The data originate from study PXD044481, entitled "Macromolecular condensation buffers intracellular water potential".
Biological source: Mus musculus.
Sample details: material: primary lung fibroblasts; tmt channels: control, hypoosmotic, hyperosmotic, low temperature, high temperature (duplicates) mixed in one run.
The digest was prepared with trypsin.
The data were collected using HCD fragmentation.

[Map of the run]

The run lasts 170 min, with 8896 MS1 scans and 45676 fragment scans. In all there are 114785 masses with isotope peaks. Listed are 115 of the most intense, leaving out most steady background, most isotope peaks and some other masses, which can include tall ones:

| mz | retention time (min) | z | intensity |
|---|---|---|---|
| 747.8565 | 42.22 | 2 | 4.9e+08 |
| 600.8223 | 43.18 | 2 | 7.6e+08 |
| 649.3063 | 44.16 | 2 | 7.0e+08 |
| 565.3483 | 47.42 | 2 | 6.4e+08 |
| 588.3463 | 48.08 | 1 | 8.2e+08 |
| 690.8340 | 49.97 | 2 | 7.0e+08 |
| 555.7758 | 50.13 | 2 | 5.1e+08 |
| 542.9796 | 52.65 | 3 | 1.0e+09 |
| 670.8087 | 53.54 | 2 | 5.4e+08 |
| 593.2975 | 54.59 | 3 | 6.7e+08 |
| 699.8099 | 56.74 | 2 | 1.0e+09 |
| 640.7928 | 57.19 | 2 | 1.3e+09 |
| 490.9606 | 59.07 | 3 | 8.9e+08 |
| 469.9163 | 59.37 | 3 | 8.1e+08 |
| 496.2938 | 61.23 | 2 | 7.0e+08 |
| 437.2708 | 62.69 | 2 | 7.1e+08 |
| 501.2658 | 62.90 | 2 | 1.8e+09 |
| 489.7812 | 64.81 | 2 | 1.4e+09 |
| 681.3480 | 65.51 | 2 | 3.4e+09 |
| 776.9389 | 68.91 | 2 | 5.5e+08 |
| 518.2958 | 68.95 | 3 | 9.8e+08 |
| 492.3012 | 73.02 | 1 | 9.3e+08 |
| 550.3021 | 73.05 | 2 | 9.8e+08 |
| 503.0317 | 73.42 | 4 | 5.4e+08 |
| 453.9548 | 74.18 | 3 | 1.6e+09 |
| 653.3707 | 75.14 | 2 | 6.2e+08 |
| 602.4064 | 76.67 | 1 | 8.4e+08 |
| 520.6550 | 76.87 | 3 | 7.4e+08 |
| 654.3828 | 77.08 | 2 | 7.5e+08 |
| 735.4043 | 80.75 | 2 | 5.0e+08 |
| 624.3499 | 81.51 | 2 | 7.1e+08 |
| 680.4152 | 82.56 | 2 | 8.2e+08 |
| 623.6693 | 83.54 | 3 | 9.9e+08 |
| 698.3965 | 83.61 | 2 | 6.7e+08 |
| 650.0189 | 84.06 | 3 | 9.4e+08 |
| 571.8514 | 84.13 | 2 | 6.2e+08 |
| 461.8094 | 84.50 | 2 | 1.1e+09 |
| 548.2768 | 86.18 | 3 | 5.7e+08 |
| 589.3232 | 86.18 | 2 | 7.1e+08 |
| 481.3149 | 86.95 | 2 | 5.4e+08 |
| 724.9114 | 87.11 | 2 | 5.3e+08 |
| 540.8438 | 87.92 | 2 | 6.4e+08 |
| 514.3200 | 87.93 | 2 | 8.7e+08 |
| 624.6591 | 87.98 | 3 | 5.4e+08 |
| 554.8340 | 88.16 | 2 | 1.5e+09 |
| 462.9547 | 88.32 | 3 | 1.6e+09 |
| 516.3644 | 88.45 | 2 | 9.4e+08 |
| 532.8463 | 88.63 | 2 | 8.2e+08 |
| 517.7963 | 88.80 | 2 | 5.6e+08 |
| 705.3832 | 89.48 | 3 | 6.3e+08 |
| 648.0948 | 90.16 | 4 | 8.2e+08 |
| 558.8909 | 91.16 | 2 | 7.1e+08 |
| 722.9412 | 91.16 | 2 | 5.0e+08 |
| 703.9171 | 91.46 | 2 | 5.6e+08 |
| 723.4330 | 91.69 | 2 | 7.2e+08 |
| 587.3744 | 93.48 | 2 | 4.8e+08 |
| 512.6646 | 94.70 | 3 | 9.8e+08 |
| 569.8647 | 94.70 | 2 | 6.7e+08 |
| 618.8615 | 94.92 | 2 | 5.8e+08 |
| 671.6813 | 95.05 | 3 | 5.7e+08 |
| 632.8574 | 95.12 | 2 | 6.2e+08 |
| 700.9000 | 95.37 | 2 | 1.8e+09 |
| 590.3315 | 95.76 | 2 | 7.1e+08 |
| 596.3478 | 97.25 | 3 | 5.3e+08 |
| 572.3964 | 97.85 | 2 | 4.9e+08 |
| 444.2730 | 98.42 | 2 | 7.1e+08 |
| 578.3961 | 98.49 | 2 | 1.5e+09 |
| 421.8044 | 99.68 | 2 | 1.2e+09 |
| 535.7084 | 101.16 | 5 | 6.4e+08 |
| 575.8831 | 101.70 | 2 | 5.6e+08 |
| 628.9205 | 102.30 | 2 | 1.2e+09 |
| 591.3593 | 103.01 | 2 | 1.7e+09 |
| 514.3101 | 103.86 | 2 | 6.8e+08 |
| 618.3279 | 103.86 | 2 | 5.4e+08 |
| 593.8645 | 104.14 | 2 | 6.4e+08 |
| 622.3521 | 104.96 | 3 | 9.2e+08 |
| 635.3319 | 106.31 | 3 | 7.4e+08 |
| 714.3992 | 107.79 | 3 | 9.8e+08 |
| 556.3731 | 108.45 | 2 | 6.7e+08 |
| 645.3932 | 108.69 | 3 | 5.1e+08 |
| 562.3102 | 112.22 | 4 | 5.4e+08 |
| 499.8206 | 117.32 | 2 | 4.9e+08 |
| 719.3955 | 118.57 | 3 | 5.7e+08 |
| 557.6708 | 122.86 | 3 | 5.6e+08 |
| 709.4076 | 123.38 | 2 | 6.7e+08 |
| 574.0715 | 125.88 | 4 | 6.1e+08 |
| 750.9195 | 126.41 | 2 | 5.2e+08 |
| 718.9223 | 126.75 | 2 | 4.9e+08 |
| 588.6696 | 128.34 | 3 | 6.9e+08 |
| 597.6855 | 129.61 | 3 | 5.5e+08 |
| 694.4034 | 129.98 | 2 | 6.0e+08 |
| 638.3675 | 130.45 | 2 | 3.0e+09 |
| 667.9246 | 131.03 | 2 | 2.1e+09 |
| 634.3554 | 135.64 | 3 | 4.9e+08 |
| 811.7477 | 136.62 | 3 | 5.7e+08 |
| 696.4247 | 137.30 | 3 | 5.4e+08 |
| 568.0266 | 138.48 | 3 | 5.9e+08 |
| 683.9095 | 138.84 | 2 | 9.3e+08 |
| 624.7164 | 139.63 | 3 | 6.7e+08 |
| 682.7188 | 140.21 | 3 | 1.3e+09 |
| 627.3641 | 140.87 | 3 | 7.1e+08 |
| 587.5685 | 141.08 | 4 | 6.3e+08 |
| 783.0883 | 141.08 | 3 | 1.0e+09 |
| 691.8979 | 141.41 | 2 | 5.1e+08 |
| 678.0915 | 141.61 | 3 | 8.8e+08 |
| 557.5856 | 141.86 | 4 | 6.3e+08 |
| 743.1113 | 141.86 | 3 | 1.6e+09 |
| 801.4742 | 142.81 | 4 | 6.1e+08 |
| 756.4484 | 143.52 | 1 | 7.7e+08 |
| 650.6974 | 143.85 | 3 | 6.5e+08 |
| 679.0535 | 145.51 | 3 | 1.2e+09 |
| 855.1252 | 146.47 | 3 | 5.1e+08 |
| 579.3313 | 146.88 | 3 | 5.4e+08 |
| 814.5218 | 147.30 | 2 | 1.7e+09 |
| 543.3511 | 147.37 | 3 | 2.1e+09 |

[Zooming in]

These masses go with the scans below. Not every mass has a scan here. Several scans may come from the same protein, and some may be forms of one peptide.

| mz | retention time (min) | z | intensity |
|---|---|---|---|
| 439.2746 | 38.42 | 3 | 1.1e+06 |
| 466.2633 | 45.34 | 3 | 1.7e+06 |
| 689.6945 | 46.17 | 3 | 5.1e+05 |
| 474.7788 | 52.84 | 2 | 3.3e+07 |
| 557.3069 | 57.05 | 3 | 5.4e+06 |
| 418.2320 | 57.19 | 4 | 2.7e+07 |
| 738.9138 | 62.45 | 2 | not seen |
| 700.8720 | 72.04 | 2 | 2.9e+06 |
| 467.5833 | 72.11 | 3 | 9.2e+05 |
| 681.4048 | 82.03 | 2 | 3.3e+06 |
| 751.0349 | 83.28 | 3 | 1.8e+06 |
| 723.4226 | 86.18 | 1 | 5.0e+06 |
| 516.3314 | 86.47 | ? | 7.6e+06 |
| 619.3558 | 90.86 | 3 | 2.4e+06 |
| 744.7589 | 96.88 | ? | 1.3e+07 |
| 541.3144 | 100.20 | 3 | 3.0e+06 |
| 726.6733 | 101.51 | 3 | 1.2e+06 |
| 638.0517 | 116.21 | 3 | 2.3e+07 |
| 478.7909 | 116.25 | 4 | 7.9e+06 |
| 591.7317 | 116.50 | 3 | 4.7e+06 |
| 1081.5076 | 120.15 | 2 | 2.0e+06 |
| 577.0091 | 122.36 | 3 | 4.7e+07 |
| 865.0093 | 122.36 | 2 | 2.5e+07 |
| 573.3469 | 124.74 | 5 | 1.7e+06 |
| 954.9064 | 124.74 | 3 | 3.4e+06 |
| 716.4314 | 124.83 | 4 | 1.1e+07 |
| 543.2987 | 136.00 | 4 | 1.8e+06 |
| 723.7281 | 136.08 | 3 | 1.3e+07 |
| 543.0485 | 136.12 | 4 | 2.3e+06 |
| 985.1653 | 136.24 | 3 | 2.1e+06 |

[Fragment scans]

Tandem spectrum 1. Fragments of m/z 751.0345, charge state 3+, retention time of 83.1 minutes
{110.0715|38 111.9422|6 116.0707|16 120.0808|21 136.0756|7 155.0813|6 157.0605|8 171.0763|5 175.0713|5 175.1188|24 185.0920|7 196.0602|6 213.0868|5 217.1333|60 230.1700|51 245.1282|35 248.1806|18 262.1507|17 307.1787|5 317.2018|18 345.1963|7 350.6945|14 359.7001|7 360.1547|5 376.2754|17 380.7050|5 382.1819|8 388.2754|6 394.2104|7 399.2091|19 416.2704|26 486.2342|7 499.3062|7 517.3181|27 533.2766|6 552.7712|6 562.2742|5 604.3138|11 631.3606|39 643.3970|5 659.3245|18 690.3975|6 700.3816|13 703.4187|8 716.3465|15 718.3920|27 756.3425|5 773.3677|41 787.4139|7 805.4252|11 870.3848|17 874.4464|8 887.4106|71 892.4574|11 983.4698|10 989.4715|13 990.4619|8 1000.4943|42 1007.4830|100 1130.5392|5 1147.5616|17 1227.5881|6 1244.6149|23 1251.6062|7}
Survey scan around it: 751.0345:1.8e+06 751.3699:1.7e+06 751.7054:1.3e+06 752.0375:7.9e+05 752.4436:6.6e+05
Peak annotations: 110.0715 -> immonium H, 120.0808 -> immonium F, 136.0756 -> immonium Y, 155.0813 -> int. GP, 157.0605 -> int. SS-18, 175.0713 -> int. SS, 175.1188 -> y1, 185.0920 -> int. DP-28, 213.0868 -> int. DP, 217.1333 -> int. PF-28, 230.1700 -> tag ion, 245.1282 -> int. PF, 262.1507 -> y2, 317.2018 -> b1, 360.1547 -> int. DPF, 382.1819 -> y3-17, 388.2754 -> a2, 399.2091 -> y3, 416.2704 -> b2, 499.3062 -> b3-18, 517.3181 -> b3, 562.2742 -> y4, 631.3606 -> b4, 659.3245 -> y5, 690.3975 -> a5, 700.3816 -> b5-18, 716.3465 -> y6, 718.3920 -> b5, 756.3425 -> y7-17, 773.3677 -> y7, 787.4139 -> b6-18, 805.4252 -> b6, 870.3848 -> y8-17, 874.4464 -> b7-18, 887.4106 -> y8, 892.4574 -> b7, 983.4698 -> y9-17, 989.4715 -> b8-18, 990.4619 -> b8-17, 1000.4943 -> y9, 1007.4830 -> b8, 1130.5392 -> y10-17, 1147.5616 -> y10, 1227.5881 -> y11-17, 1244.6149 -> y11, 1251.6062 -> b10
Match: [+229.1629]-SVTNSSSDPFLNGGPYHSR
Conf.: 0.99
Source protein: WW domain-containing transcription regulator protein 1 (Wwtr1, Q9EPK5)

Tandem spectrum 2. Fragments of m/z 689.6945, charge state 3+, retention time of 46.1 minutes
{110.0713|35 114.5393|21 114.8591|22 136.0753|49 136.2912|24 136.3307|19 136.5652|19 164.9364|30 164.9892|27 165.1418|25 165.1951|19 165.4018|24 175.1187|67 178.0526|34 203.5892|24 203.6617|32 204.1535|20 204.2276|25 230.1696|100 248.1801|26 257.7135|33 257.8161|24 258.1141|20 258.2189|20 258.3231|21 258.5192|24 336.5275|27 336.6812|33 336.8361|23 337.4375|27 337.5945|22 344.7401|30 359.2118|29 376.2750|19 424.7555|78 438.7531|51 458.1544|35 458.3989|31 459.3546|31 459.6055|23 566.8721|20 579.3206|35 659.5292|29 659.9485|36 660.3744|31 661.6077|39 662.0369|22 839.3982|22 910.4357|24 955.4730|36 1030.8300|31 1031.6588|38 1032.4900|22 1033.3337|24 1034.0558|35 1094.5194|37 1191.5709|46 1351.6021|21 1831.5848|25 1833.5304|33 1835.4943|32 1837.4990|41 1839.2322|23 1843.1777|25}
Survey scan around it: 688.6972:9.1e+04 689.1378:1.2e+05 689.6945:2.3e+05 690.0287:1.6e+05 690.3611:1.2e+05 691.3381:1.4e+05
Peak annotations: 136.0753 -> immonium Y, 175.1187 -> y1, 230.1696 -> tag ion, 359.2118 -> b1, 438.7531 -> b3^2, 579.3206 -> b6^2, 839.3982 -> y7, 910.4357 -> y8, 1094.5194 -> y10, 1191.5709 -> y11, 1351.6021 -> y12
Match: [+229.1629]-EK[+229.1629]C[+57.0215]PPSAGQTYSQR
Conf.: 0.99
Source protein: Sacsin (Sacs, Q9JLC8)

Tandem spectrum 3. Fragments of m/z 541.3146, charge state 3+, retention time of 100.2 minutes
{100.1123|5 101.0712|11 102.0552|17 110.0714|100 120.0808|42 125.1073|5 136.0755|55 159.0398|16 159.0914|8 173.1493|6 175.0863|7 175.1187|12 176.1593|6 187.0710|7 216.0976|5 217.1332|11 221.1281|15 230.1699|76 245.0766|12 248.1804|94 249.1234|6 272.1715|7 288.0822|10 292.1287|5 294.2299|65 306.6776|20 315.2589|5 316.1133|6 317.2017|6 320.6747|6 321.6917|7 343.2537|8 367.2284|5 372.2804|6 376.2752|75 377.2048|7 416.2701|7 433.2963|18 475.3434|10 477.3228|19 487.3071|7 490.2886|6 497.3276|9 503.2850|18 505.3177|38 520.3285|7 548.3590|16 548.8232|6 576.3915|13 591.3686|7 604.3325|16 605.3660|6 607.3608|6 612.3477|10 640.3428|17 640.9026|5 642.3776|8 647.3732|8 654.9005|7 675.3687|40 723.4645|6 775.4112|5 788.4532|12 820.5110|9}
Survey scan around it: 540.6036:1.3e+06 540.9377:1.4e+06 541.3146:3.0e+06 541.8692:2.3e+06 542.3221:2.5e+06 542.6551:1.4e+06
Peak annotations: 101.0712 -> immonium Q, 230.1699 -> tag ion, 317.2017 -> b1, 376.2752 -> y1, 416.2701 -> b2, 477.3228 -> y2, 548.3590 -> y3, 604.3325 -> b4, 647.3732 -> a5, 675.3687 -> b5, 788.4532 -> b6
Match: [+229.1629]-SVMGALASQATK[+229.1629]
Conf.: 0.99
Source protein: 26S proteasome non-ATPase regulatory subunit 4 (Psmd4, O35226)

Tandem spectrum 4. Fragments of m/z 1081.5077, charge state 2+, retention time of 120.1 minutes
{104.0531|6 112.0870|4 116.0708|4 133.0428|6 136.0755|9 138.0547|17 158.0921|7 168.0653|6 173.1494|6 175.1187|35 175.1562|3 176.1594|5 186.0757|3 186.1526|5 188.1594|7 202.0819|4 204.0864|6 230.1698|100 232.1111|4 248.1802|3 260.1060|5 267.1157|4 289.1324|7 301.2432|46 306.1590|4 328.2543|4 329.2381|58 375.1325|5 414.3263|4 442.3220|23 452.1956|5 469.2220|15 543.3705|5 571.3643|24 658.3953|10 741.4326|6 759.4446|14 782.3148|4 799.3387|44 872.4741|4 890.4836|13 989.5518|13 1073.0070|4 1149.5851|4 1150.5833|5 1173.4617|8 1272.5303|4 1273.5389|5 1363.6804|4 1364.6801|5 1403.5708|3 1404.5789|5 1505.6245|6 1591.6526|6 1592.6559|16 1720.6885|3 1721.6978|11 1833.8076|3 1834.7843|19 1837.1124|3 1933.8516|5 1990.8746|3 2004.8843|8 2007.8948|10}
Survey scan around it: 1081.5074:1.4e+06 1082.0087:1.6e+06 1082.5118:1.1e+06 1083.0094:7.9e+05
Peak annotations: 104.0531 -> immonium M, 112.0870 -> immonium R-17, 133.0428 -> immonium C(cam), 136.0755 -> immonium Y, 158.0921 -> y1-17, 175.1187 -> y1, 202.0819 -> int. NS, 230.1698 -> tag ion, 232.1111 -> int. VC[+57.0215]-28, 260.1060 -> int. VC[+57.0215], 289.1324 -> y2-17, 301.2432 -> a1, 306.1590 -> y2, 329.2381 -> b1, 375.1325 -> int. C[+57.0215]VD, 414.3263 -> a2, 442.3220 -> b2, 452.1956 -> y3-17, 469.2220 -> y3, 543.3705 -> a3, 571.3643 -> b3, 658.3953 -> b4, 741.4326 -> b5-18, 759.4446 -> b5, 782.3148 -> y6-17, 799.3387 -> y6, 872.4741 -> b6-18, 890.4836 -> b6, 989.5518 -> b7, 1149.5851 -> b8, 1150.5833 -> b8+i, 1173.4617 -> y9, 1272.5303 -> y10, 1273.5389 -> y10+i, 1363.6804 -> b10, 1364.6801 -> b10+i, 1403.5708 -> y11, 1404.5789 -> y11+i, 1591.6526 -> y13, 1720.6885 -> y14
Match: [+229.1629]-VLESTMVC[+57.0215]VDNSEYMR
Conf.: 0.99
Source protein: 26S proteasome non-ATPase regulatory subunit 4 (Psmd4, O35226)

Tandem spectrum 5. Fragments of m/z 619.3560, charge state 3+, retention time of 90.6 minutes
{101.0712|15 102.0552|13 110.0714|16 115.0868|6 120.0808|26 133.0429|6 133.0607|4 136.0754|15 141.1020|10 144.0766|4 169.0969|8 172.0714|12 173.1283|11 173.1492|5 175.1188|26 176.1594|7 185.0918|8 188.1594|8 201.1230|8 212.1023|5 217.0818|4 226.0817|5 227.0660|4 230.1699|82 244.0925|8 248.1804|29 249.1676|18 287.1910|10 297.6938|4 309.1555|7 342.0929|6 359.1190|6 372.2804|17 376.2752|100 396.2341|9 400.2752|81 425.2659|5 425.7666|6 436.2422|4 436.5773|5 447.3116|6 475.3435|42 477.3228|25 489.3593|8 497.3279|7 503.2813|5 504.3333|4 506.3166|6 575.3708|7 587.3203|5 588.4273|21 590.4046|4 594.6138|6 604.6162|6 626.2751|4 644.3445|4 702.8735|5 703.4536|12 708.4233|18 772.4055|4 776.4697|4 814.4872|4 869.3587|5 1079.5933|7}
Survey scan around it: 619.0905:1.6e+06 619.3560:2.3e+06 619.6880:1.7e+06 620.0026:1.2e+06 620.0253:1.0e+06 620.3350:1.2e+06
Peak annotations: 101.0712 -> immonium Q, 230.1699 -> tag ion, 287.1910 -> b1, 309.1555 -> int. PPN, 359.1190 -> int. DQD, 372.2804 -> a2, 376.2752 -> y1, 400.2752 -> b2, 475.3435 -> y2, 497.3279 -> b3, 588.4273 -> y3, 626.2751 -> int. PPNTTD, 703.4536 -> y4, 708.4233 -> b5, 814.4872 -> y5-17
Match: [+229.1629]-GLPPNTTDQDLVK[+229.1629]
Conf.: 0.99
Source protein: RNA-binding motif, single-stranded-interacting protein 1 (Rbms1, Q91W59)

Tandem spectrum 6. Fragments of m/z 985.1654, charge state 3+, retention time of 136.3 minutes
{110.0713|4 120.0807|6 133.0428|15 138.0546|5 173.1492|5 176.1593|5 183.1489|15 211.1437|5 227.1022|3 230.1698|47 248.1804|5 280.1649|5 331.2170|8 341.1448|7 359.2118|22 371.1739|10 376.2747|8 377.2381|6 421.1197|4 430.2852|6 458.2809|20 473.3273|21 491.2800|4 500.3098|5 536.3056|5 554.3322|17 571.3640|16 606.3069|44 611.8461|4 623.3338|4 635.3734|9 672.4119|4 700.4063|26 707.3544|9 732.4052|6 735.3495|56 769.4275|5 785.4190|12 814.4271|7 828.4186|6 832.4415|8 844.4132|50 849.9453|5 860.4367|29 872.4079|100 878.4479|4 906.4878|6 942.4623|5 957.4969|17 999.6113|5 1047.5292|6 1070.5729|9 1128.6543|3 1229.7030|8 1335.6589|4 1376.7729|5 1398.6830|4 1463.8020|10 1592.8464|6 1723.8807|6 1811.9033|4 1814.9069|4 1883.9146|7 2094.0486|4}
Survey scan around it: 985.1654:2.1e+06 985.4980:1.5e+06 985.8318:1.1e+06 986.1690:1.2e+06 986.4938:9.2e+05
Peak annotations: 120.0807 -> immonium F, 133.0428 -> immonium C(cam), 230.1698 -> tag ion, 331.2170 -> a1, 359.2118 -> b1, 371.1739 -> int. C[+57.0215]PI, 376.2747 -> y1, 421.1197 -> int. C[+57.0215]ME, 430.2852 -> a2, 458.2809 -> b2, 473.3273 -> y2, 500.3098 -> y6^2, 571.3640 -> b3, 672.4119 -> a4, 700.4063 -> b4, 732.4052 -> y10^2, 832.4415 -> a5, 860.4367 -> b5, 942.4623 -> y13^2, 957.4969 -> b6, 999.6113 -> y6, 1047.5292 -> y15^2, 1070.5729 -> b7, 1128.6543 -> y7, 1229.7030 -> y8, 1376.7729 -> y9, 1463.8020 -> y10, 1592.8464 -> y11, 1723.8807 -> y12, 1883.9146 -> y13, 2094.0486 -> y15
Match: [+229.1629]-EVLEC[+57.0215]PIC[+57.0215]MESFTEEQLRPK[+229.1629]
Conf.: 0.99
Source protein: E3 ubiquitin-protein ligase TRIM32 (Trim32, Q8CH72)

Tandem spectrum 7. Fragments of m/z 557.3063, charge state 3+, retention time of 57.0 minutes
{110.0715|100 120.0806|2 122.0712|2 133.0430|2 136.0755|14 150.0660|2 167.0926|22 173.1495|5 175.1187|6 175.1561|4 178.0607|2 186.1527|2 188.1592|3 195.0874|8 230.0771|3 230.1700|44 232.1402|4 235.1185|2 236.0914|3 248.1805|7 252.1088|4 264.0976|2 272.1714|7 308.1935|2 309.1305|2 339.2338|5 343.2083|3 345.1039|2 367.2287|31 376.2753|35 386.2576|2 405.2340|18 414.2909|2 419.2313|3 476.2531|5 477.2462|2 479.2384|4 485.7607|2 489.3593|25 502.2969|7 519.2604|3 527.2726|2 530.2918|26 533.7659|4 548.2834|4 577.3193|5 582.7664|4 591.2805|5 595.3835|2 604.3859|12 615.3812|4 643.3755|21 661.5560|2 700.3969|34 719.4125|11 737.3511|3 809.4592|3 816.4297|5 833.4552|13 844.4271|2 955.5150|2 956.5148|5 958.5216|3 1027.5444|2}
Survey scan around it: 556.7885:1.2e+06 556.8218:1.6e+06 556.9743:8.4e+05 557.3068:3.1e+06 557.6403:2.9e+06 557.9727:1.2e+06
Peak annotations: 110.0715 -> immonium H, 136.0755 -> immonium Y, 167.0926 -> int. GH-28, 195.0874 -> int. GH, 230.0771 -> int. ND, 230.1700 -> tag ion, 252.1088 -> int. HN, 309.1305 -> int. GHN, 339.2338 -> a1, 345.1039 -> int. NDD, 367.2287 -> b1, 376.2753 -> y1, 419.2313 -> b5^2, 476.2531 -> b6^2, 477.2462 -> y6-17^2, 485.7607 -> y6^2, 489.3593 -> y2, 502.2969 -> a2, 530.2918 -> b2, 533.7659 -> b7^2, 582.7664 -> b8-17^2, 591.2805 -> b8^2, 604.3859 -> y3, 615.3812 -> a3, 643.3755 -> b3, 700.3969 -> b4, 719.4125 -> y4, 816.4297 -> y5-17, 833.4552 -> y5, 1027.5444 -> y7
Match: [+229.1629]-HYLGHNDDIK[+229.1629]
Conf.: 0.99
Source protein: Echinoderm microtubule-associated protein-like 2 (Eml2, Q7TNG5)

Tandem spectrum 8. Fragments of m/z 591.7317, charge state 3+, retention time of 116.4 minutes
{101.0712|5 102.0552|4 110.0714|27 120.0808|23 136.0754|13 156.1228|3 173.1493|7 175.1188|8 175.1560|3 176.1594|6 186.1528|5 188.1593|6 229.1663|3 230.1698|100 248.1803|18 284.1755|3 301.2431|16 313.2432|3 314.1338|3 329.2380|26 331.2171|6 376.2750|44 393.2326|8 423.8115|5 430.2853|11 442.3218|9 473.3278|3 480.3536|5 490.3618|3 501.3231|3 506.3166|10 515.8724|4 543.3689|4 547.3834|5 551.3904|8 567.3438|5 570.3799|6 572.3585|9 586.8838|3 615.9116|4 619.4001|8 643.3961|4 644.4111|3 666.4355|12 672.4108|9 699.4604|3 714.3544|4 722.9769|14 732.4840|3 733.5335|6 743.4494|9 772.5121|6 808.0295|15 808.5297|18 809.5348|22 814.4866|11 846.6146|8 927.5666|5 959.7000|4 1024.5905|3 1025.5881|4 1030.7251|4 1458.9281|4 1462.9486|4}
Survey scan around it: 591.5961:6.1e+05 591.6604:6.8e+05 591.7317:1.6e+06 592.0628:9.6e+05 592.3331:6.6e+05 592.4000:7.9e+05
Peak annotations: 102.0552 -> immonium E, 230.1698 -> tag ion, 301.2431 -> a1, 329.2380 -> b1, 376.2750 -> y1, 423.8115 -> y3^2, 442.3218 -> b2, 480.3536 -> y4^2, 515.8724 -> y5^2, 543.3689 -> b3, 551.3904 -> y6^2, 615.9116 -> y7^2, 666.4355 -> y8^2, 672.4108 -> b4, 699.4604 -> b9^2, 722.9769 -> y9^2, 733.5335 -> y2, 743.4494 -> b5, 814.4866 -> b6, 846.6146 -> y3, 927.5666 -> b7, 959.7000 -> y4
Match: [+229.1629]-VITEAAILK[+229.1629]K[+229.1629]
Conf.: 0.99
Source protein: Protein Niban 1 (Niban1, Q3UW53)

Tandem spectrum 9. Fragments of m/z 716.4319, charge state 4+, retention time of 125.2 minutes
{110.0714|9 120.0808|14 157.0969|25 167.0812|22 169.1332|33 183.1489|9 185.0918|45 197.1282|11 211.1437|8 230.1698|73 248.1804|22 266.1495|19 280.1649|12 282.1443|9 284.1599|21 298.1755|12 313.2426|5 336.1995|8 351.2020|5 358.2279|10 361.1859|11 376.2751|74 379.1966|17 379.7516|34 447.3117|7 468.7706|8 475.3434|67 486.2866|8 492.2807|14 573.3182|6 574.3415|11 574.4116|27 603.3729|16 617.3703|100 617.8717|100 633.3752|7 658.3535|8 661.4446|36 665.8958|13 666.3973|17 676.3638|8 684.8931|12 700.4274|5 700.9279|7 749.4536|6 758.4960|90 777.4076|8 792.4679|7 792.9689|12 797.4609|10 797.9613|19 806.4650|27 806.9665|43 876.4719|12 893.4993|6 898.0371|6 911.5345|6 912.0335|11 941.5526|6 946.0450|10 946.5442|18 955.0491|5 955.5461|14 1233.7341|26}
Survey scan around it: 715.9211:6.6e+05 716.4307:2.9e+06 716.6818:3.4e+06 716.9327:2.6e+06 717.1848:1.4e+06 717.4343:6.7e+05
Peak annotations: 120.0808 -> immonium F, 157.0969 -> int. GV, 167.0812 -> int. PS-18, 169.1332 -> int. PV-28, 183.1489 -> int. PL-28, 185.0918 -> int. PS, 197.1282 -> int. PV, 211.1437 -> int. PL, 230.1698 -> tag ion, 266.1495 -> int. SPV-18, 280.1649 -> int. SPL-18, 282.1443 -> int. PPS, 284.1599 -> int. SPV, 298.1755 -> int. SPL, 358.2279 -> b1, 376.2751 -> y1, 379.1966 -> int. PPPS, 379.7516 -> y5^2, 475.3434 -> y2, 486.2866 -> b2, 492.2807 -> int. PPSPL, 573.3182 -> b3, 574.4116 -> y3, 617.3703 -> b7^2, 617.8717 -> b7^2+i, 661.4446 -> y4, 665.8958 -> b8^2, 666.3973 -> b8^2+i, 758.4960 -> y5, 777.4076 -> b5, 797.4609 -> b11-18^2, 797.9613 -> b11-18^2+i, 806.4650 -> b11^2, 806.9665 -> b11^2+i, 876.4719 -> b6, 911.5345 -> b13^2, 912.0335 -> b13^2+i, 946.0450 -> b14-18^2, 946.5442 -> b14-17^2, 955.0491 -> b14^2, 1233.7341 -> b7
Match: [+229.1629]-QQSFGVK[+229.1629]PPPSPLSPVPSVVK[+229.1629]
Conf.: 0.99
Source protein: Ras association (RalGDS/AF-6) and pleckstrin homology domains 1 (Raph1, F2Z3U3)

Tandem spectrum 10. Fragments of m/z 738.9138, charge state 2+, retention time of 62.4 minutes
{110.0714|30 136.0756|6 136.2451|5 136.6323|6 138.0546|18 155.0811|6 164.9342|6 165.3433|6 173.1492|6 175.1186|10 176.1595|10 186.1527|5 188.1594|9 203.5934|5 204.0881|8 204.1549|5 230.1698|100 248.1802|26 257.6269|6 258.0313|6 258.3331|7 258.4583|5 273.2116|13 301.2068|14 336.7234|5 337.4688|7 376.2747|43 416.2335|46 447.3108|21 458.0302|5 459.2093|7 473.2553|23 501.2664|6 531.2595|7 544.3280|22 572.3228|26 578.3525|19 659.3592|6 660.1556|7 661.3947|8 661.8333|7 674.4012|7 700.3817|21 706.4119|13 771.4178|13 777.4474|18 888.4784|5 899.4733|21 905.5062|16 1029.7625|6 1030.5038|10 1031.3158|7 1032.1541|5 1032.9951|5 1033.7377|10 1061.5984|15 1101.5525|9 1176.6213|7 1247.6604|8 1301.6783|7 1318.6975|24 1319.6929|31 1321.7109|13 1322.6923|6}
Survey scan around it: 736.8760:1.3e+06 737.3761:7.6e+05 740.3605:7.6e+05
Peak annotations: 230.1698 -> tag ion, 273.2116 -> a1, 301.2068 -> b1, 376.2747 -> y1, 416.2335 -> b2, 447.3108 -> y2, 473.2553 -> b3, 544.3280 -> a4, 572.3228 -> b4, 578.3525 -> y3, 700.3817 -> b5, 706.4119 -> y4, 771.4178 -> b6, 777.4474 -> y5, 888.4784 -> y6-17, 899.4733 -> b7, 905.5062 -> y6, 1061.5984 -> y8, 1101.5525 -> b9, 1176.6213 -> y9
Match: [+229.1629]-AN[+0.9840]GVQAQMAK[+229.1629]
Conf.: 0.99
Source protein: RNA-binding motif, single-stranded-interacting protein 1 (Rbms1, Q91W59) (or a close relative)

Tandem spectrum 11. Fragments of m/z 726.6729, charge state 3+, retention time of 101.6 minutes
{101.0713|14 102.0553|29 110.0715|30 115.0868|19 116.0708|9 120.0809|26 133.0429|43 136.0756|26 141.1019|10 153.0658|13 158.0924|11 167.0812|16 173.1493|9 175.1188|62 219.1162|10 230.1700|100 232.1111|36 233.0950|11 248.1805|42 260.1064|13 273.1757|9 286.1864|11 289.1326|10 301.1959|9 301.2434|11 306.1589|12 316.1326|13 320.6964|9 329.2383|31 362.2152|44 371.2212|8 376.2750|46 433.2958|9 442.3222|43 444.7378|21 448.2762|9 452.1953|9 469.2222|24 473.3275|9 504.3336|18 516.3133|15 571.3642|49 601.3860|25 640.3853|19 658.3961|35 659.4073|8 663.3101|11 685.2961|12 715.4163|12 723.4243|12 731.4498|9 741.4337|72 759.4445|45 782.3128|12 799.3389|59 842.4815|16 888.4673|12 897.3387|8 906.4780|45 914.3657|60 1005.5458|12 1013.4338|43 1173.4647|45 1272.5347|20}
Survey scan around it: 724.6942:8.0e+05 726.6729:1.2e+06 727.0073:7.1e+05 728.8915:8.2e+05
Compared with scan 4, the neutral mass is about 16.00 Da heavier. The peaks in common include scan 4's b4, b5, y1, y2, y3, y6, y9 and y10. Shifted by that mass: scan 4's b6 to 906.4780, b7 to 1005.5458.
Peak annotations: 102.0553 -> immonium E, 133.0429 -> immonium C(cam), 136.0756 -> immonium Y, 158.0924 -> y1-17, 175.1188 -> y1, 230.1700 -> tag ion, 232.1111 -> int. VC[+57.0215]-28, 260.1064 -> int. VC[+57.0215], 289.1326 -> y2-17, 301.2434 -> a1, 306.1589 -> y2, 329.2383 -> b1, 442.3222 -> b2, 452.1953 -> y3-17, 469.2222 -> y3, 571.3642 -> b3, 640.3853 -> b4-18, 658.3961 -> b4, 685.2961 -> y5, 731.4498 -> a5, 741.4337 -> b5-18, 759.4445 -> b5, 782.3128 -> y6-17, 799.3389 -> y6, 842.4815 -> b6-64, 888.4673 -> b6-18, 897.3387 -> y7-17, 906.4780 -> b6, 914.3657 -> y7, 1005.5458 -> b7, 1013.4338 -> y8, 1173.4647 -> y9, 1272.5347 -> y10
Match: [+229.1629]-VLESTM[+15.9949]VC[+57.0215]VDNSEYMR
Conf.: 0.99
Source protein: 26S proteasome non-ATPase regulatory subunit 4 (Psmd4, O35226)

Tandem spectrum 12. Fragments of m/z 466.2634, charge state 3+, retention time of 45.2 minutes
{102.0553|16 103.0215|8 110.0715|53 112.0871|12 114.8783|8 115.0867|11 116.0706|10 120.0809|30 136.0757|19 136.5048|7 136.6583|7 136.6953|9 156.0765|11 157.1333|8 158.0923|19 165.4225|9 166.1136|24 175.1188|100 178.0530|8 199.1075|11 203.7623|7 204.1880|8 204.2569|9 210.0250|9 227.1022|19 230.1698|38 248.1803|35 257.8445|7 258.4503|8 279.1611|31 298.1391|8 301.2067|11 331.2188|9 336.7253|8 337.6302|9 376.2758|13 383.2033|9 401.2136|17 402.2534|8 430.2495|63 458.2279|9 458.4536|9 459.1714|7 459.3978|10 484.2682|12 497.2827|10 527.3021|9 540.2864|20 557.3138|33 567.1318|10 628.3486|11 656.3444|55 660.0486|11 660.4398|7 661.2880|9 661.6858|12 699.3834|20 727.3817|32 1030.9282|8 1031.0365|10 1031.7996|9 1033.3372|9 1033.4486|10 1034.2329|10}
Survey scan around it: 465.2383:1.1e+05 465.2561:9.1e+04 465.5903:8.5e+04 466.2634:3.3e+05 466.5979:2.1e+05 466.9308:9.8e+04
Peak annotations: 102.0553 -> immonium E, 112.0871 -> immonium R-17, 158.0923 -> y1-17, 166.1136 -> y2^2, 175.1188 -> y1, 199.1075 -> int. EP-28, 227.1022 -> int. EP, 230.1698 -> tag ion, 279.1611 -> y4^2, 298.1391 -> int. PEA, 301.2067 -> b1, 331.2188 -> y2, 383.2033 -> int. PER, 402.2534 -> a2, 430.2495 -> b2, 484.2682 -> y8^2, 527.3021 -> b3, 540.2864 -> y4-17, 557.3138 -> y4, 628.3486 -> a4, 656.3444 -> b4, 699.3834 -> a5, 727.3817 -> b5
Match: [+229.1629]-AEPEAIPERR
Conf.: 0.99
Source protein: BLOC-2 complex member HPS3 (Hps3, Q91VB4)

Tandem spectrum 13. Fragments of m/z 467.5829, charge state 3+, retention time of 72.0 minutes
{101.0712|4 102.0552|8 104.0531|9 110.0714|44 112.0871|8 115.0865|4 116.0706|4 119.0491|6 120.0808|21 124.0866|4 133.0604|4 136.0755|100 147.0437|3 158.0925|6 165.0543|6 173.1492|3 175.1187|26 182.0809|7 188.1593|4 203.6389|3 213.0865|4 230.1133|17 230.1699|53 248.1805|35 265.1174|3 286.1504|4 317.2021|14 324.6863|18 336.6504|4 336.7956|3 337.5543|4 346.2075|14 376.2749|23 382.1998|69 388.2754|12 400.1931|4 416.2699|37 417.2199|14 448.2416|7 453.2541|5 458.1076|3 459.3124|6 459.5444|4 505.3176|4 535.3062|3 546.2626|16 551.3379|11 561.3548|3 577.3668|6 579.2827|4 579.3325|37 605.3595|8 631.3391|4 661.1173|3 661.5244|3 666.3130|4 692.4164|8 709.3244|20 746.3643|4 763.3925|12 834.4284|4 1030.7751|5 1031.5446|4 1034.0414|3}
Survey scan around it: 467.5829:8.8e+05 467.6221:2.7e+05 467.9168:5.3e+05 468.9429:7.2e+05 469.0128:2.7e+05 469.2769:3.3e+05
Peak annotations: 101.0712 -> immonium Q, 102.0552 -> immonium E, 112.0871 -> immonium R-17, 136.0755 -> immonium Y, 158.0925 -> y1-17, 175.1187 -> y1, 230.1699 -> tag ion, 286.1504 -> y2-17, 317.2021 -> b1, 388.2754 -> a2, 400.1931 -> y3-17, 416.2699 -> b2, 417.2199 -> y3, 546.2626 -> y4, 551.3379 -> a3, 579.3325 -> b3, 692.4164 -> b4, 709.3244 -> y5
Match: [+229.1629]-SVYIYENQR
Conf.: 0.99
Source protein: Tectonin beta-propeller repeat-containing protein 1 (Tecpr1, Q80VP0)

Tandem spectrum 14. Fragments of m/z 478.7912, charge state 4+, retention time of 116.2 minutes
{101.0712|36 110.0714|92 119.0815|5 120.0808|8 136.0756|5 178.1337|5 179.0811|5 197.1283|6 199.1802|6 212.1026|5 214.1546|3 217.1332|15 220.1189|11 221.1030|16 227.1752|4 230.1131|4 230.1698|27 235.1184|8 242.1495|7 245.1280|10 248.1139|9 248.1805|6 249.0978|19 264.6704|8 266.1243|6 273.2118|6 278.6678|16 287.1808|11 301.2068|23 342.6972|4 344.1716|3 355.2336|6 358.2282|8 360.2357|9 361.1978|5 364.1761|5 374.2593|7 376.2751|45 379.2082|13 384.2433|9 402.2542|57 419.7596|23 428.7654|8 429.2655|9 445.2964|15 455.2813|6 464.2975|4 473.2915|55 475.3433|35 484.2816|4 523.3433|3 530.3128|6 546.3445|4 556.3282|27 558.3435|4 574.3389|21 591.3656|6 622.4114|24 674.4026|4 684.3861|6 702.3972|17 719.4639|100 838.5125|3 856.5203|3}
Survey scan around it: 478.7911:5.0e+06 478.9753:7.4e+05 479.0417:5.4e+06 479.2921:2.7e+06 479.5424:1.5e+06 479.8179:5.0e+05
Peak annotations: 101.0712 -> immonium Q, 110.0714 -> immonium H, 120.0808 -> immonium F, 199.1802 -> int. LL-28, 212.1026 -> int. TQ-18, 214.1546 -> int. QL-28, 217.1332 -> int. PF-28, 227.1752 -> int. LL, 230.1131 -> int. TQ, 230.1698 -> tag ion, 235.1184 -> int. HP, 242.1495 -> int. QL, 245.1280 -> int. PF, 266.1243 -> int. QH, 273.2118 -> a1, 301.2068 -> b1, 355.2336 -> int. QLL, 360.2357 -> y4^2, 374.2593 -> a2, 376.2751 -> y1, 379.2082 -> int. LQH, 384.2433 -> b2-18, 402.2542 -> b2, 428.7654 -> y5^2, 445.2964 -> a3, 455.2813 -> b3-18, 473.2915 -> b3, 475.3433 -> y2, 484.2816 -> y6-17^2, 546.3445 -> a4, 556.3282 -> b4-18, 574.3389 -> b4, 622.4114 -> y3, 674.4026 -> a5, 684.3861 -> b5-18, 702.3972 -> b5, 719.4639 -> y4, 856.5203 -> y5
Match: [+229.1629]-ATATQLLQHPFVK[+229.1629]
Conf.: 0.99
Source protein: Serine/threonine-protein kinase 4 (Stk4, Q9JI11)

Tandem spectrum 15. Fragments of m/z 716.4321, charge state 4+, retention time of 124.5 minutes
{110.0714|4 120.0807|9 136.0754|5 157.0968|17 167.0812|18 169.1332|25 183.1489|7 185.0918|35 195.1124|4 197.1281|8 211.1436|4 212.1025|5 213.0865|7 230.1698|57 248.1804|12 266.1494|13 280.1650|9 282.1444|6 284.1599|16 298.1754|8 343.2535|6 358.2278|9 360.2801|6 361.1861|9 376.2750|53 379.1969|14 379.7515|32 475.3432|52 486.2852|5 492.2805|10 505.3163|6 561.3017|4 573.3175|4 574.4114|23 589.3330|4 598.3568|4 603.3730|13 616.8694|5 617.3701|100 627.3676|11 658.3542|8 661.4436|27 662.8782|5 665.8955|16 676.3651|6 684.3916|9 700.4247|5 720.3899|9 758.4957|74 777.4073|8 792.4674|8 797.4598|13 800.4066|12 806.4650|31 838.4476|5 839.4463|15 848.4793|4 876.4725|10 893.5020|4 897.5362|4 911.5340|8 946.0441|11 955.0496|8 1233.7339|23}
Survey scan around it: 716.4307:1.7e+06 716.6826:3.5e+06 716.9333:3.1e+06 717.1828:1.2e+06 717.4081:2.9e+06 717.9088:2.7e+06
The same precursor as scan 9. The peaks in common include that scan's b13^2, b14^2, y1, y2, y3, y4, y5 and y5^2.
Peak annotations: 120.0807 -> immonium F, 157.0968 -> int. GV, 167.0812 -> int. PS-18, 169.1332 -> int. PV-28, 183.1489 -> int. PL-28, 185.0918 -> int. PS, 195.1124 -> int. PP, 197.1281 -> int. PV, 211.1436 -> int. PL, 230.1698 -> tag ion, 266.1494 -> int. SPV-18, 280.1650 -> int. SPL-18, 282.1444 -> int. PPS, 284.1599 -> int. SPV, 298.1754 -> int. SPL, 358.2278 -> b1, 376.2750 -> y1, 379.1969 -> int. PPPS, 379.7515 -> y5^2, 475.3432 -> y2, 486.2852 -> b2, 492.2805 -> int. PPSPL, 573.3175 -> b3, 574.4114 -> y3, 589.3330 -> int. PPPSPL, 617.3701 -> b7^2, 661.4436 -> y4, 665.8955 -> b8^2, 720.3899 -> b4, 758.4957 -> y5, 777.4073 -> b5, 797.4598 -> b11-18^2, 806.4650 -> b11^2, 848.4793 -> a6, 876.4725 -> b6, 911.5340 -> b13^2, 946.0441 -> b14-18^2, 955.0496 -> b14^2, 1233.7339 -> b7
Match: [+229.1629]-QQSFGVK[+229.1629]PPPSPLSPVPSVVK[+229.1629]
Conf.: 0.99
Source protein: Ras association (RalGDS/AF-6) and pleckstrin homology domains 1 (Raph1, F2Z3U3)

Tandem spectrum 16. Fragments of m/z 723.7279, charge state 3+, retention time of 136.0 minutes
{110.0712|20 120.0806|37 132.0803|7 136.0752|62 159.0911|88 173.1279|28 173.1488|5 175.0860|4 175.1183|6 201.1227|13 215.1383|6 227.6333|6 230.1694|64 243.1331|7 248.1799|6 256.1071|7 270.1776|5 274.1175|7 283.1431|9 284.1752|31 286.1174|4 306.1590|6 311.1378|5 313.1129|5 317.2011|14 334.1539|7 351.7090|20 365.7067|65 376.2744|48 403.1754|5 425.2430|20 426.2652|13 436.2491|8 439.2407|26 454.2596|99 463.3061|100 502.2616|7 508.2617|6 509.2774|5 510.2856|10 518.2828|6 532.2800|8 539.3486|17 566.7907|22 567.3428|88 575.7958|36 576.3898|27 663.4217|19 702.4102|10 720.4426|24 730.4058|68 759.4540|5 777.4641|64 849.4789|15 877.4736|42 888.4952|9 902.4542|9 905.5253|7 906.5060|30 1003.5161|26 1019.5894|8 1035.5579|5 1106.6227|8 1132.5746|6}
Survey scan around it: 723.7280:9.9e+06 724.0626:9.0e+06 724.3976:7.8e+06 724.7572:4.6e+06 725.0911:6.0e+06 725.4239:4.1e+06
Peak annotations: 110.0712 -> immonium H, 120.0806 -> immonium F, 136.0752 -> immonium Y, 159.0911 -> immonium W, 173.1279 -> int. SL-28, 201.1227 -> int. SL, 215.1383 -> int. LE-28, 227.6333 -> b2^2, 230.1694 -> tag ion, 243.1331 -> int. LE, 256.1071 -> int. WS-18, 274.1175 -> int. WS, 283.1431 -> int. YF-28, 284.1752 -> b3^2, 306.1590 -> int. FW-28, 311.1378 -> int. YF, 317.2011 -> b1, 334.1539 -> int. FW, 365.7067 -> b4^2, 376.2744 -> y1, 426.2652 -> a2, 436.2491 -> b2-18, 439.2407 -> b5^2, 454.2596 -> b2, 463.3061 -> y2, 532.2800 -> b6^2, 539.3486 -> a3, 566.7907 -> b7-18^2, 567.3428 -> b3, 575.7958 -> b7^2, 576.3898 -> y3, 663.4217 -> y4, 702.4102 -> a4, 720.4426 -> y5, 730.4058 -> b4, 759.4540 -> y6-18, 777.4641 -> y6, 849.4789 -> a5, 877.4736 -> b5, 888.4952 -> y7-18, 906.5060 -> y7, 1019.5894 -> y8, 1106.6227 -> y9, 1132.5746 -> b7-18
Match: [+229.1629]-SHIYFWSLEGGSLSK[+229.1629]
Conf.: 0.99
Source protein: Echinoderm microtubule-associated protein-like 2 (Eml2, Q7TNG5)

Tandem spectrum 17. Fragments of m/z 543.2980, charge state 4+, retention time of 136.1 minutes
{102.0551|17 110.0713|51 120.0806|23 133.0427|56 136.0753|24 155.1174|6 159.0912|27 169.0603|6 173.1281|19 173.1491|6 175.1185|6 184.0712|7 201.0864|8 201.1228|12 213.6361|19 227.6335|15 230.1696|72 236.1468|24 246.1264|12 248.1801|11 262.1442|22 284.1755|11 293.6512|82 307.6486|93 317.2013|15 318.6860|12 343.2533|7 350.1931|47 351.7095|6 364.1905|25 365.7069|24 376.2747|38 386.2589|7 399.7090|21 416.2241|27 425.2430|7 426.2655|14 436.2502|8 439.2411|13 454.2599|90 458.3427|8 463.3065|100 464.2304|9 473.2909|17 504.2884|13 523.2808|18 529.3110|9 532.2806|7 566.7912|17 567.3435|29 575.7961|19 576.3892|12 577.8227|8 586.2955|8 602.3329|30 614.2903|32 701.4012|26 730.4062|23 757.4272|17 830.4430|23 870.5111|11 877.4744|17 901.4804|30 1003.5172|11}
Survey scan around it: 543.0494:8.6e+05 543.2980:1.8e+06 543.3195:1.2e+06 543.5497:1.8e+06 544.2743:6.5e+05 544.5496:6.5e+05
Peak annotations: 102.0551 -> immonium E, 110.0713 -> immonium H, 120.0806 -> immonium F, 136.0753 -> immonium Y, 159.0912 -> immonium W, 173.1281 -> int. SL-28, 201.1228 -> int. SL, 227.6335 -> b2^2, 230.1696 -> tag ion, 284.1755 -> b3^2, 317.2013 -> b1, 365.7069 -> b4^2, 376.2747 -> y1, 426.2655 -> a2, 436.2502 -> b2-18, 439.2411 -> b5^2, 454.2599 -> b2, 463.3065 -> y2, 532.2806 -> b6^2, 566.7912 -> b7-18^2, 567.3435 -> b3, 575.7961 -> b7^2, 576.3892 -> y3, 730.4062 -> b4, 877.4744 -> b5
Match: [+229.1629]-SHIYFWSLEGGSLSK[+229.1629] with an M+1 precursor
Conf.: 0.99
Source protein: Echinoderm microtubule-associated protein-like 2 (Eml2, Q7TNG5)

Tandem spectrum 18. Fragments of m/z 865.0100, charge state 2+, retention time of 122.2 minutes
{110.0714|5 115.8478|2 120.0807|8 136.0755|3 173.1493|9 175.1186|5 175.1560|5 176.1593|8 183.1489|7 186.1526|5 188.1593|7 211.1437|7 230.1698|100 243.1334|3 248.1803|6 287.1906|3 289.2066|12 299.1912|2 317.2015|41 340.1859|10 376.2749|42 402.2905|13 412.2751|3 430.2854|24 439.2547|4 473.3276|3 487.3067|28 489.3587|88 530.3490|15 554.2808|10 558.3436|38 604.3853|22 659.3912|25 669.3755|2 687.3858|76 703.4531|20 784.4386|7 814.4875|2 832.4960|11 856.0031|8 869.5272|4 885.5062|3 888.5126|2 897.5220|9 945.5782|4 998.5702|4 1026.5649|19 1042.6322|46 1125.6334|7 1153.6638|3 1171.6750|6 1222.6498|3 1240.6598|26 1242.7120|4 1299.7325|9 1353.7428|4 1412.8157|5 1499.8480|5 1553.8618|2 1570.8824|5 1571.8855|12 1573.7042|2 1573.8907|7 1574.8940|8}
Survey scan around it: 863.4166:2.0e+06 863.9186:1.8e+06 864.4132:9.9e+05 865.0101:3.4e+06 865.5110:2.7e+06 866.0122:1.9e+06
Peak annotations: 183.1489 -> int. PL-28, 211.1437 -> int. PL, 230.1698 -> tag ion, 243.1334 -> int. LE, 289.2066 -> a1, 317.2015 -> b1, 340.1859 -> int. EPL, 376.2749 -> y1, 402.2905 -> a2, 412.2751 -> b2-18, 430.2854 -> b2, 439.2547 -> int. PLEV, 487.3067 -> b3, 489.3587 -> y2, 530.3490 -> a4, 554.2808 -> int. PLEVD, 558.3436 -> b4, 604.3853 -> y3, 659.3912 -> a5, 669.3755 -> b5-18, 687.3858 -> b5, 703.4531 -> y4, 784.4386 -> b6, 814.4875 -> y5-18, 832.4960 -> y5, 856.0031 -> p-18^2, 869.5272 -> a7, 897.5220 -> b7, 945.5782 -> y6, 998.5702 -> a8, 1026.5649 -> b8, 1042.6322 -> y7, 1125.6334 -> b9, 1153.6638 -> y8-18, 1171.6750 -> y8, 1222.6498 -> b10-18, 1240.6598 -> b10, 1242.7120 -> y9, 1299.7325 -> y10, 1353.7428 -> b11, 1412.8157 -> y11
Match: [+229.1629]-SLGAEPLEVDLK[+229.1629]
Conf.: 0.99
Source protein: NAD(P) transhydrogenase, mitochondrial (Nnt, Q61941)

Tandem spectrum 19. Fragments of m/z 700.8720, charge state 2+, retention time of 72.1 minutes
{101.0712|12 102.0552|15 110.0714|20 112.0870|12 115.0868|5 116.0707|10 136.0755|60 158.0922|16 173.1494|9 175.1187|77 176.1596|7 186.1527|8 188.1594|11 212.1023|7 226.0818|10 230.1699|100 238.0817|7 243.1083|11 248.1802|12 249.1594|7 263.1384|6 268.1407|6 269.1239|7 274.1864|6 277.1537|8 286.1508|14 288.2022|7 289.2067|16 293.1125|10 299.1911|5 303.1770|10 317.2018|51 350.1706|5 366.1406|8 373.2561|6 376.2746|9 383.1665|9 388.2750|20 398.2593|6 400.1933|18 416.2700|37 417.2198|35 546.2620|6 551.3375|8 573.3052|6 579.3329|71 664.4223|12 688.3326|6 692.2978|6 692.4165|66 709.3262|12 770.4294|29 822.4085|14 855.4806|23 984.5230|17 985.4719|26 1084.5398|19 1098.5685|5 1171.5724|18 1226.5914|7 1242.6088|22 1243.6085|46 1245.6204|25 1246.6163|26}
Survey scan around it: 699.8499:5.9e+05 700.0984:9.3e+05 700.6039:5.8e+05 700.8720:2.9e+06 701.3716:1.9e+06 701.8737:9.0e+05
The same neutral mass as scan 13, in a different charge state and at about the same time. The peaks in common include that scan's b1, b2, b3, b4, y1, y3, y4 and y5.
Peak annotations: 101.0712 -> immonium Q, 102.0552 -> immonium E, 112.0870 -> immonium R-17, 136.0755 -> immonium Y, 158.0922 -> y1-17, 175.1187 -> y1, 230.1699 -> tag ion, 243.1083 -> int. NQ, 249.1594 -> int. YI-28, 263.1384 -> int. VY, 277.1537 -> int. YI, 286.1508 -> y2-17, 289.2067 -> a1, 293.1125 -> int. YE, 303.1770 -> y2, 317.2018 -> b1, 388.2750 -> a2, 398.2593 -> b2-18, 400.1933 -> y3-17, 416.2700 -> b2, 417.2198 -> y3, 546.2620 -> y4, 551.3375 -> a3, 579.3329 -> b3, 664.4223 -> a4, 692.2978 -> y5-17, 692.4165 -> b4, 709.3262 -> y5, 822.4085 -> y6, 855.4806 -> b5, 984.5230 -> b6, 985.4719 -> y7, 1084.5398 -> y8, 1098.5685 -> b7
Match: [+229.1629]-SVYIYENQR
Conf.: 0.99
Source protein: Tectonin beta-propeller repeat-containing protein 1 (Tecpr1, Q80VP0)

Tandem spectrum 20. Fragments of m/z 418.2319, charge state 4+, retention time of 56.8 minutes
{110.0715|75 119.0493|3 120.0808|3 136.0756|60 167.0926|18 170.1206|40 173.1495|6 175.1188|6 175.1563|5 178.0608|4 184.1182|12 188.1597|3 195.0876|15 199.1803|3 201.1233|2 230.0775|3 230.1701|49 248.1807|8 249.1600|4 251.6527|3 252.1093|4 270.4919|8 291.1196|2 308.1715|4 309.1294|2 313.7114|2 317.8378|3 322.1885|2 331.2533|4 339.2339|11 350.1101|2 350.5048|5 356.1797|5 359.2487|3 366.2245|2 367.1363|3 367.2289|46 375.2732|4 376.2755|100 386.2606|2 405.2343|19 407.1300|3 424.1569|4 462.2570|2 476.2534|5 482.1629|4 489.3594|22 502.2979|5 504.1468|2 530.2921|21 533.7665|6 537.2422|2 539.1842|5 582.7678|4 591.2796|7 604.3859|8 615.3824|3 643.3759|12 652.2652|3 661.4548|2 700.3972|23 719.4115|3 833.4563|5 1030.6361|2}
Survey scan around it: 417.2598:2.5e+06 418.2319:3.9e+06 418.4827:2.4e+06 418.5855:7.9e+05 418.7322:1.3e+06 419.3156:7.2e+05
The same neutral mass as scan 7, in a different charge state and at about the same time. Recurring here: scan 7's b6^2, b7^2, b8^2, y1, y2, y3, y4 and y5.
Peak annotations: 110.0715 -> immonium H, 136.0756 -> immonium Y, 167.0926 -> int. GH-28, 184.1182 -> b1^2, 195.0876 -> int. GH, 230.0775 -> int. ND, 230.1701 -> tag ion, 252.1093 -> int. HN, 308.1715 -> int. LGH, 309.1294 -> int. GHN, 317.8378 -> b6^3, 322.1885 -> b3^2, 339.2339 -> a1, 356.1797 -> b7^3, 359.2487 -> y1-17, 367.1363 -> int. HND, 367.2289 -> b1, 376.2755 -> y1, 424.1569 -> int. GHND, 476.2534 -> b6^2, 482.1629 -> int. HNDD, 489.3594 -> y2, 502.2979 -> a2, 530.2921 -> b2, 533.7665 -> b7^2, 582.7678 -> b8-17^2, 591.2796 -> b8^2, 604.3859 -> y3, 615.3824 -> a3, 643.3759 -> b3, 700.3972 -> b4, 719.4115 -> y4, 833.4563 -> y5
Match: [+229.1629]-HYLGHNDDIK[+229.1629]
Conf.: 0.99
Source protein: Echinoderm microtubule-associated protein-like 2 (Eml2, Q7TNG5)

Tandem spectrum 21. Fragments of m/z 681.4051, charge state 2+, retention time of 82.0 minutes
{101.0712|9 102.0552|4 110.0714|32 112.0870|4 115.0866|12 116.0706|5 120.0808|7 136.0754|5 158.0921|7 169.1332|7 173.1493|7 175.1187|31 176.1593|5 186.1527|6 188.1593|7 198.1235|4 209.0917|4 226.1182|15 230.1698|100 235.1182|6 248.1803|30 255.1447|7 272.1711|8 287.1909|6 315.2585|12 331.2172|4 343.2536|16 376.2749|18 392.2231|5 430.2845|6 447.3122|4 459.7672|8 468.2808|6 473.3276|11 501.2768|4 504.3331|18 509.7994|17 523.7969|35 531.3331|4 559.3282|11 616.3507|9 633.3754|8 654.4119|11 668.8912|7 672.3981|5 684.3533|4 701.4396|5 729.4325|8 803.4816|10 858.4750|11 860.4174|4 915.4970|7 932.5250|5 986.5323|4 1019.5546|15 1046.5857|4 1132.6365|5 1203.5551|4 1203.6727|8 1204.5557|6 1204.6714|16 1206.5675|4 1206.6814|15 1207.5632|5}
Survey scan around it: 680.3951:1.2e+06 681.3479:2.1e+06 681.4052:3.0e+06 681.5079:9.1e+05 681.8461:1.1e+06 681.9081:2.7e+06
Peak annotations: 102.0552 -> immonium E, 230.1698 -> tag ion, 315.2585 -> a1, 343.2536 -> b1, 376.2749 -> y1, 430.2845 -> b2, 447.3122 -> y2, 501.2768 -> y8-18^2, 504.3331 -> y3, 531.3331 -> a3, 559.3282 -> b3, 616.3507 -> b4, 633.3754 -> y4, 672.3981 -> p-18^2, 701.4396 -> a5, 729.4325 -> b5, 803.4816 -> y6, 858.4750 -> b6, 915.4970 -> b7, 932.5250 -> y7, 986.5323 -> b8, 1019.5546 -> y8
Match: [+229.1629]-LSEGLEGAK[+229.1629]
Conf.: 0.99
Source protein: Nondiscriminating glutamyl-tRNA synthetase EARS2, mitochondrial (Ears2, Q9CXJ1)

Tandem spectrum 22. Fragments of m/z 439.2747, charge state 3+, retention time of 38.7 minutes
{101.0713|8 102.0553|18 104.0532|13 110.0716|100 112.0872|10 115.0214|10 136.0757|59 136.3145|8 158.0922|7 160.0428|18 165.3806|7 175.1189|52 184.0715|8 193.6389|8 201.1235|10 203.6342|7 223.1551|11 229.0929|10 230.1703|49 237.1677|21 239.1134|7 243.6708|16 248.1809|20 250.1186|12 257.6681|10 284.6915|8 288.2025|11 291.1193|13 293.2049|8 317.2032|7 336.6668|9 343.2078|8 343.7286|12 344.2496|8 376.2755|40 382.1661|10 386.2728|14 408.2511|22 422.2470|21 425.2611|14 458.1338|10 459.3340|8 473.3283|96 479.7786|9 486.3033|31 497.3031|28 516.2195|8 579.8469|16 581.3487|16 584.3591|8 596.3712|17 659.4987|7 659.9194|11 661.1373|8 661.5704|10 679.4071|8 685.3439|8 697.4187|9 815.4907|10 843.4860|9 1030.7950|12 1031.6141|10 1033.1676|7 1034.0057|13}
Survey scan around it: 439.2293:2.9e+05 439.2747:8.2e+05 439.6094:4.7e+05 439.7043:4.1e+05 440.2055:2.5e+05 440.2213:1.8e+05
Peak annotations: 101.0713 -> immonium Q, 102.0553 -> immonium E, 112.0872 -> immonium R-17, 193.6389 -> b1^2, 230.1703 -> tag ion, 237.1677 -> y2^2, 257.6681 -> b2^2, 343.2078 -> y4-18^2, 376.2755 -> y1, 386.2728 -> b1, 422.2470 -> b5^2, 473.3283 -> y2, 497.3031 -> b2-17, 584.3591 -> y3-18, 596.3712 -> b3-17, 697.4187 -> b4-17, 815.4907 -> a5, 843.4860 -> b5
Match: [+229.1629]-RQVTEPK[+229.1629]
Conf.: 0.90
Source protein: Ras association (RalGDS/AF-6) and pleckstrin homology domains 1 (Raph1, F2Z3U3)

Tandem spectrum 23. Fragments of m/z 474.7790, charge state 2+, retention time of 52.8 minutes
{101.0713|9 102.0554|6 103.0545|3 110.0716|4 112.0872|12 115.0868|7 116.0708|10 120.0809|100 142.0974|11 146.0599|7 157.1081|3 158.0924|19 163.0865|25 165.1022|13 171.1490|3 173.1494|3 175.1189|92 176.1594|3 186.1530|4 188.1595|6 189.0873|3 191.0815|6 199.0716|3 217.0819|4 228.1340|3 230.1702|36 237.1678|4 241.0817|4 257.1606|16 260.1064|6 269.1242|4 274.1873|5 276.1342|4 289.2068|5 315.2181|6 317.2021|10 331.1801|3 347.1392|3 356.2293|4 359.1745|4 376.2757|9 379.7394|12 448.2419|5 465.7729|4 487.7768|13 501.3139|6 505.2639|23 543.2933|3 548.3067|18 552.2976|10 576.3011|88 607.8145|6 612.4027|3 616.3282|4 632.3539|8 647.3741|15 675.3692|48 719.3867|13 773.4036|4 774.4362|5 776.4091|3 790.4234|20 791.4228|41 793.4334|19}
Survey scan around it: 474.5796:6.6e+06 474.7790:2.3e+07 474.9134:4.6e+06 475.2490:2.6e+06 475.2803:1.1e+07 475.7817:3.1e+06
Peak annotations: 112.0872 -> immonium R-17, 157.1081 -> y1-18, 158.0924 -> y1-17, 175.1189 -> y1, 228.1340 -> int. GAV, 230.1702 -> tag ion, 257.1606 -> y2-17, 260.1064 -> int. MGA, 274.1873 -> y2, 289.2068 -> a1, 317.2021 -> b1, 356.2293 -> y3-17, 359.1745 -> int. MGAV, 448.2419 -> b2, 465.7729 -> p-18^2, 501.3139 -> y5, 505.2639 -> b3, 548.3067 -> a4, 576.3011 -> b4, 632.3539 -> y6, 647.3741 -> a5, 675.3692 -> b5, 774.4362 -> b6
Match: [+229.1629]-SMGAVVR
Conf.: 0.99
Source protein: NAD(P) transhydrogenase, mitochondrial (Nnt, Q61941)

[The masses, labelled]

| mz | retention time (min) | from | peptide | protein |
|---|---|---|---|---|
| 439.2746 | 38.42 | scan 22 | [+229.1629]-RQVTEPK[+229.1629] | Raph1 |
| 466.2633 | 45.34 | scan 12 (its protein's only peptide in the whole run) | [+229.1629]-AEPEAIPERR | Hps3 (rests on one peptide) |
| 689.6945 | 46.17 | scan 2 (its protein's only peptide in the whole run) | [+229.1629]-EK[+229.1629]C[+57.0215]PPSAGQTYSQR | Sacs (rests on one peptide) |
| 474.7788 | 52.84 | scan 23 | [+229.1629]-SMGAVVR | Nnt |
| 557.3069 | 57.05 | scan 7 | [+229.1629]-HYLGHNDDIK[+229.1629] | Eml2 |
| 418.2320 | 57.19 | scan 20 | [+229.1629]-HYLGHNDDIK[+229.1629] | Eml2 |
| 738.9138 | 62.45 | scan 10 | [+229.1629]-AN[+0.9840]GVQAQMAK[+229.1629] | Rbms1 (or a close relative) |
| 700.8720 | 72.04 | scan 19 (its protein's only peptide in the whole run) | [+229.1629]-SVYIYENQR | Tecpr1 (rests on one peptide) |
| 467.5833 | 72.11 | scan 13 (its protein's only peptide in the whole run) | [+229.1629]-SVYIYENQR | Tecpr1 (rests on one peptide) |
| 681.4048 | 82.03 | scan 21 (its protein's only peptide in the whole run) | [+229.1629]-LSEGLEGAK[+229.1629] | Ears2 (rests on one peptide) |
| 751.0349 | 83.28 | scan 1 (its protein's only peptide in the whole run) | [+229.1629]-SVTNSSSDPFLNGGPYHSR | Wwtr1 (rests on one peptide) |
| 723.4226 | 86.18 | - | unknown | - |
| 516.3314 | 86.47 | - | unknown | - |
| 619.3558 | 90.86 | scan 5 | [+229.1629]-GLPPNTTDQDLVK[+229.1629] | Rbms1 |
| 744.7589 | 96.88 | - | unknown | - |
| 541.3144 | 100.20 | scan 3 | [+229.1629]-SVMGALASQATK[+229.1629] | Psmd4 |
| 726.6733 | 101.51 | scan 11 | [+229.1629]-VLESTM[+15.9949]VC[+57.0215]VDNSEYMR | Psmd4 |
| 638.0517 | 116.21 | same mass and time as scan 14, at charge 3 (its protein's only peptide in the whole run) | [+229.1629]-ATATQLLQHPFVK[+229.1629] | Stk4 (rests on one peptide) |
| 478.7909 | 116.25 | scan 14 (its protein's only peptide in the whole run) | [+229.1629]-ATATQLLQHPFVK[+229.1629] | Stk4 (rests on one peptide) |
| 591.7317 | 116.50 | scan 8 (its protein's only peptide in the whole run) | [+229.1629]-VITEAAILK[+229.1629]K[+229.1629] | Niban1 (rests on one peptide) |
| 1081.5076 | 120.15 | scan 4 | [+229.1629]-VLESTMVC[+57.0215]VDNSEYMR | Psmd4 |
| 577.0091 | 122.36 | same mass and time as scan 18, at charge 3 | [+229.1629]-SLGAEPLEVDLK[+229.1629] | Nnt |
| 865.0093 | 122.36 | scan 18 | [+229.1629]-SLGAEPLEVDLK[+229.1629] | Nnt |
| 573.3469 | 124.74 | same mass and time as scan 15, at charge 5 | [+229.1629]-QQSFGVK[+229.1629]PPPSPLSPVPSVVK[+229.1629] | Raph1 |
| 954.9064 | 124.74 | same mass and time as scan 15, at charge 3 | [+229.1629]-QQSFGVK[+229.1629]PPPSPLSPVPSVVK[+229.1629] | Raph1 |
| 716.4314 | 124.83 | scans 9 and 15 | [+229.1629]-QQSFGVK[+229.1629]PPPSPLSPVPSVVK[+229.1629] | Raph1 |
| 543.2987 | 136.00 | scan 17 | [+229.1629]-SHIYFWSLEGGSLSK[+229.1629] with an M+1 precursor | Eml2 |
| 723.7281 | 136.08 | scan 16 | [+229.1629]-SHIYFWSLEGGSLSK[+229.1629] | Eml2 |
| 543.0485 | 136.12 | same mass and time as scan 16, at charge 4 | [+229.1629]-SHIYFWSLEGGSLSK[+229.1629] | Eml2 |
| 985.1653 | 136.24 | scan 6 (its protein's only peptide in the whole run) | [+229.1629]-EVLEC[+57.0215]PIC[+57.0215]MESFTEEQLRPK[+229.1629] | Trim32 (rests on one peptide) |

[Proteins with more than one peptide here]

- Scans 3, 4 and 11: 2 peptides of 26S proteasome non-ATPase regulatory subunit 4 (Psmd4, O35226). These scans cover residues 2-17 and 353-364 of its 376 residues.
- Scans 5 and 10: 2 peptides of RNA-binding motif, single-stranded-interacting protein 1 (Rbms1, Q91W59). These scans cover residues 68-80 and 125-134 of its 403 residues. 1 of the peptides could also come from a close relative.
- Scans 7, 16, 17 and 20: 2 peptides of Echinoderm microtubule-associated protein-like 2 (Eml2, Q7TNG5). These scans cover residues 100-109 and 227-241 of its 649 residues.
- Scans 9, 15 and 22: 2 peptides of Ras association (RalGDS/AF-6) and pleckstrin homology domains 1 (Raph1, F2Z3U3). These scans cover residues 110-116 and 848-868 of its 1266 residues.
- Scans 18 and 23: 2 peptides of NAD(P) transhydrogenase, mitochondrial (Nnt, Q61941). These scans cover residues 248-254 and 268-279 of its 1086 residues.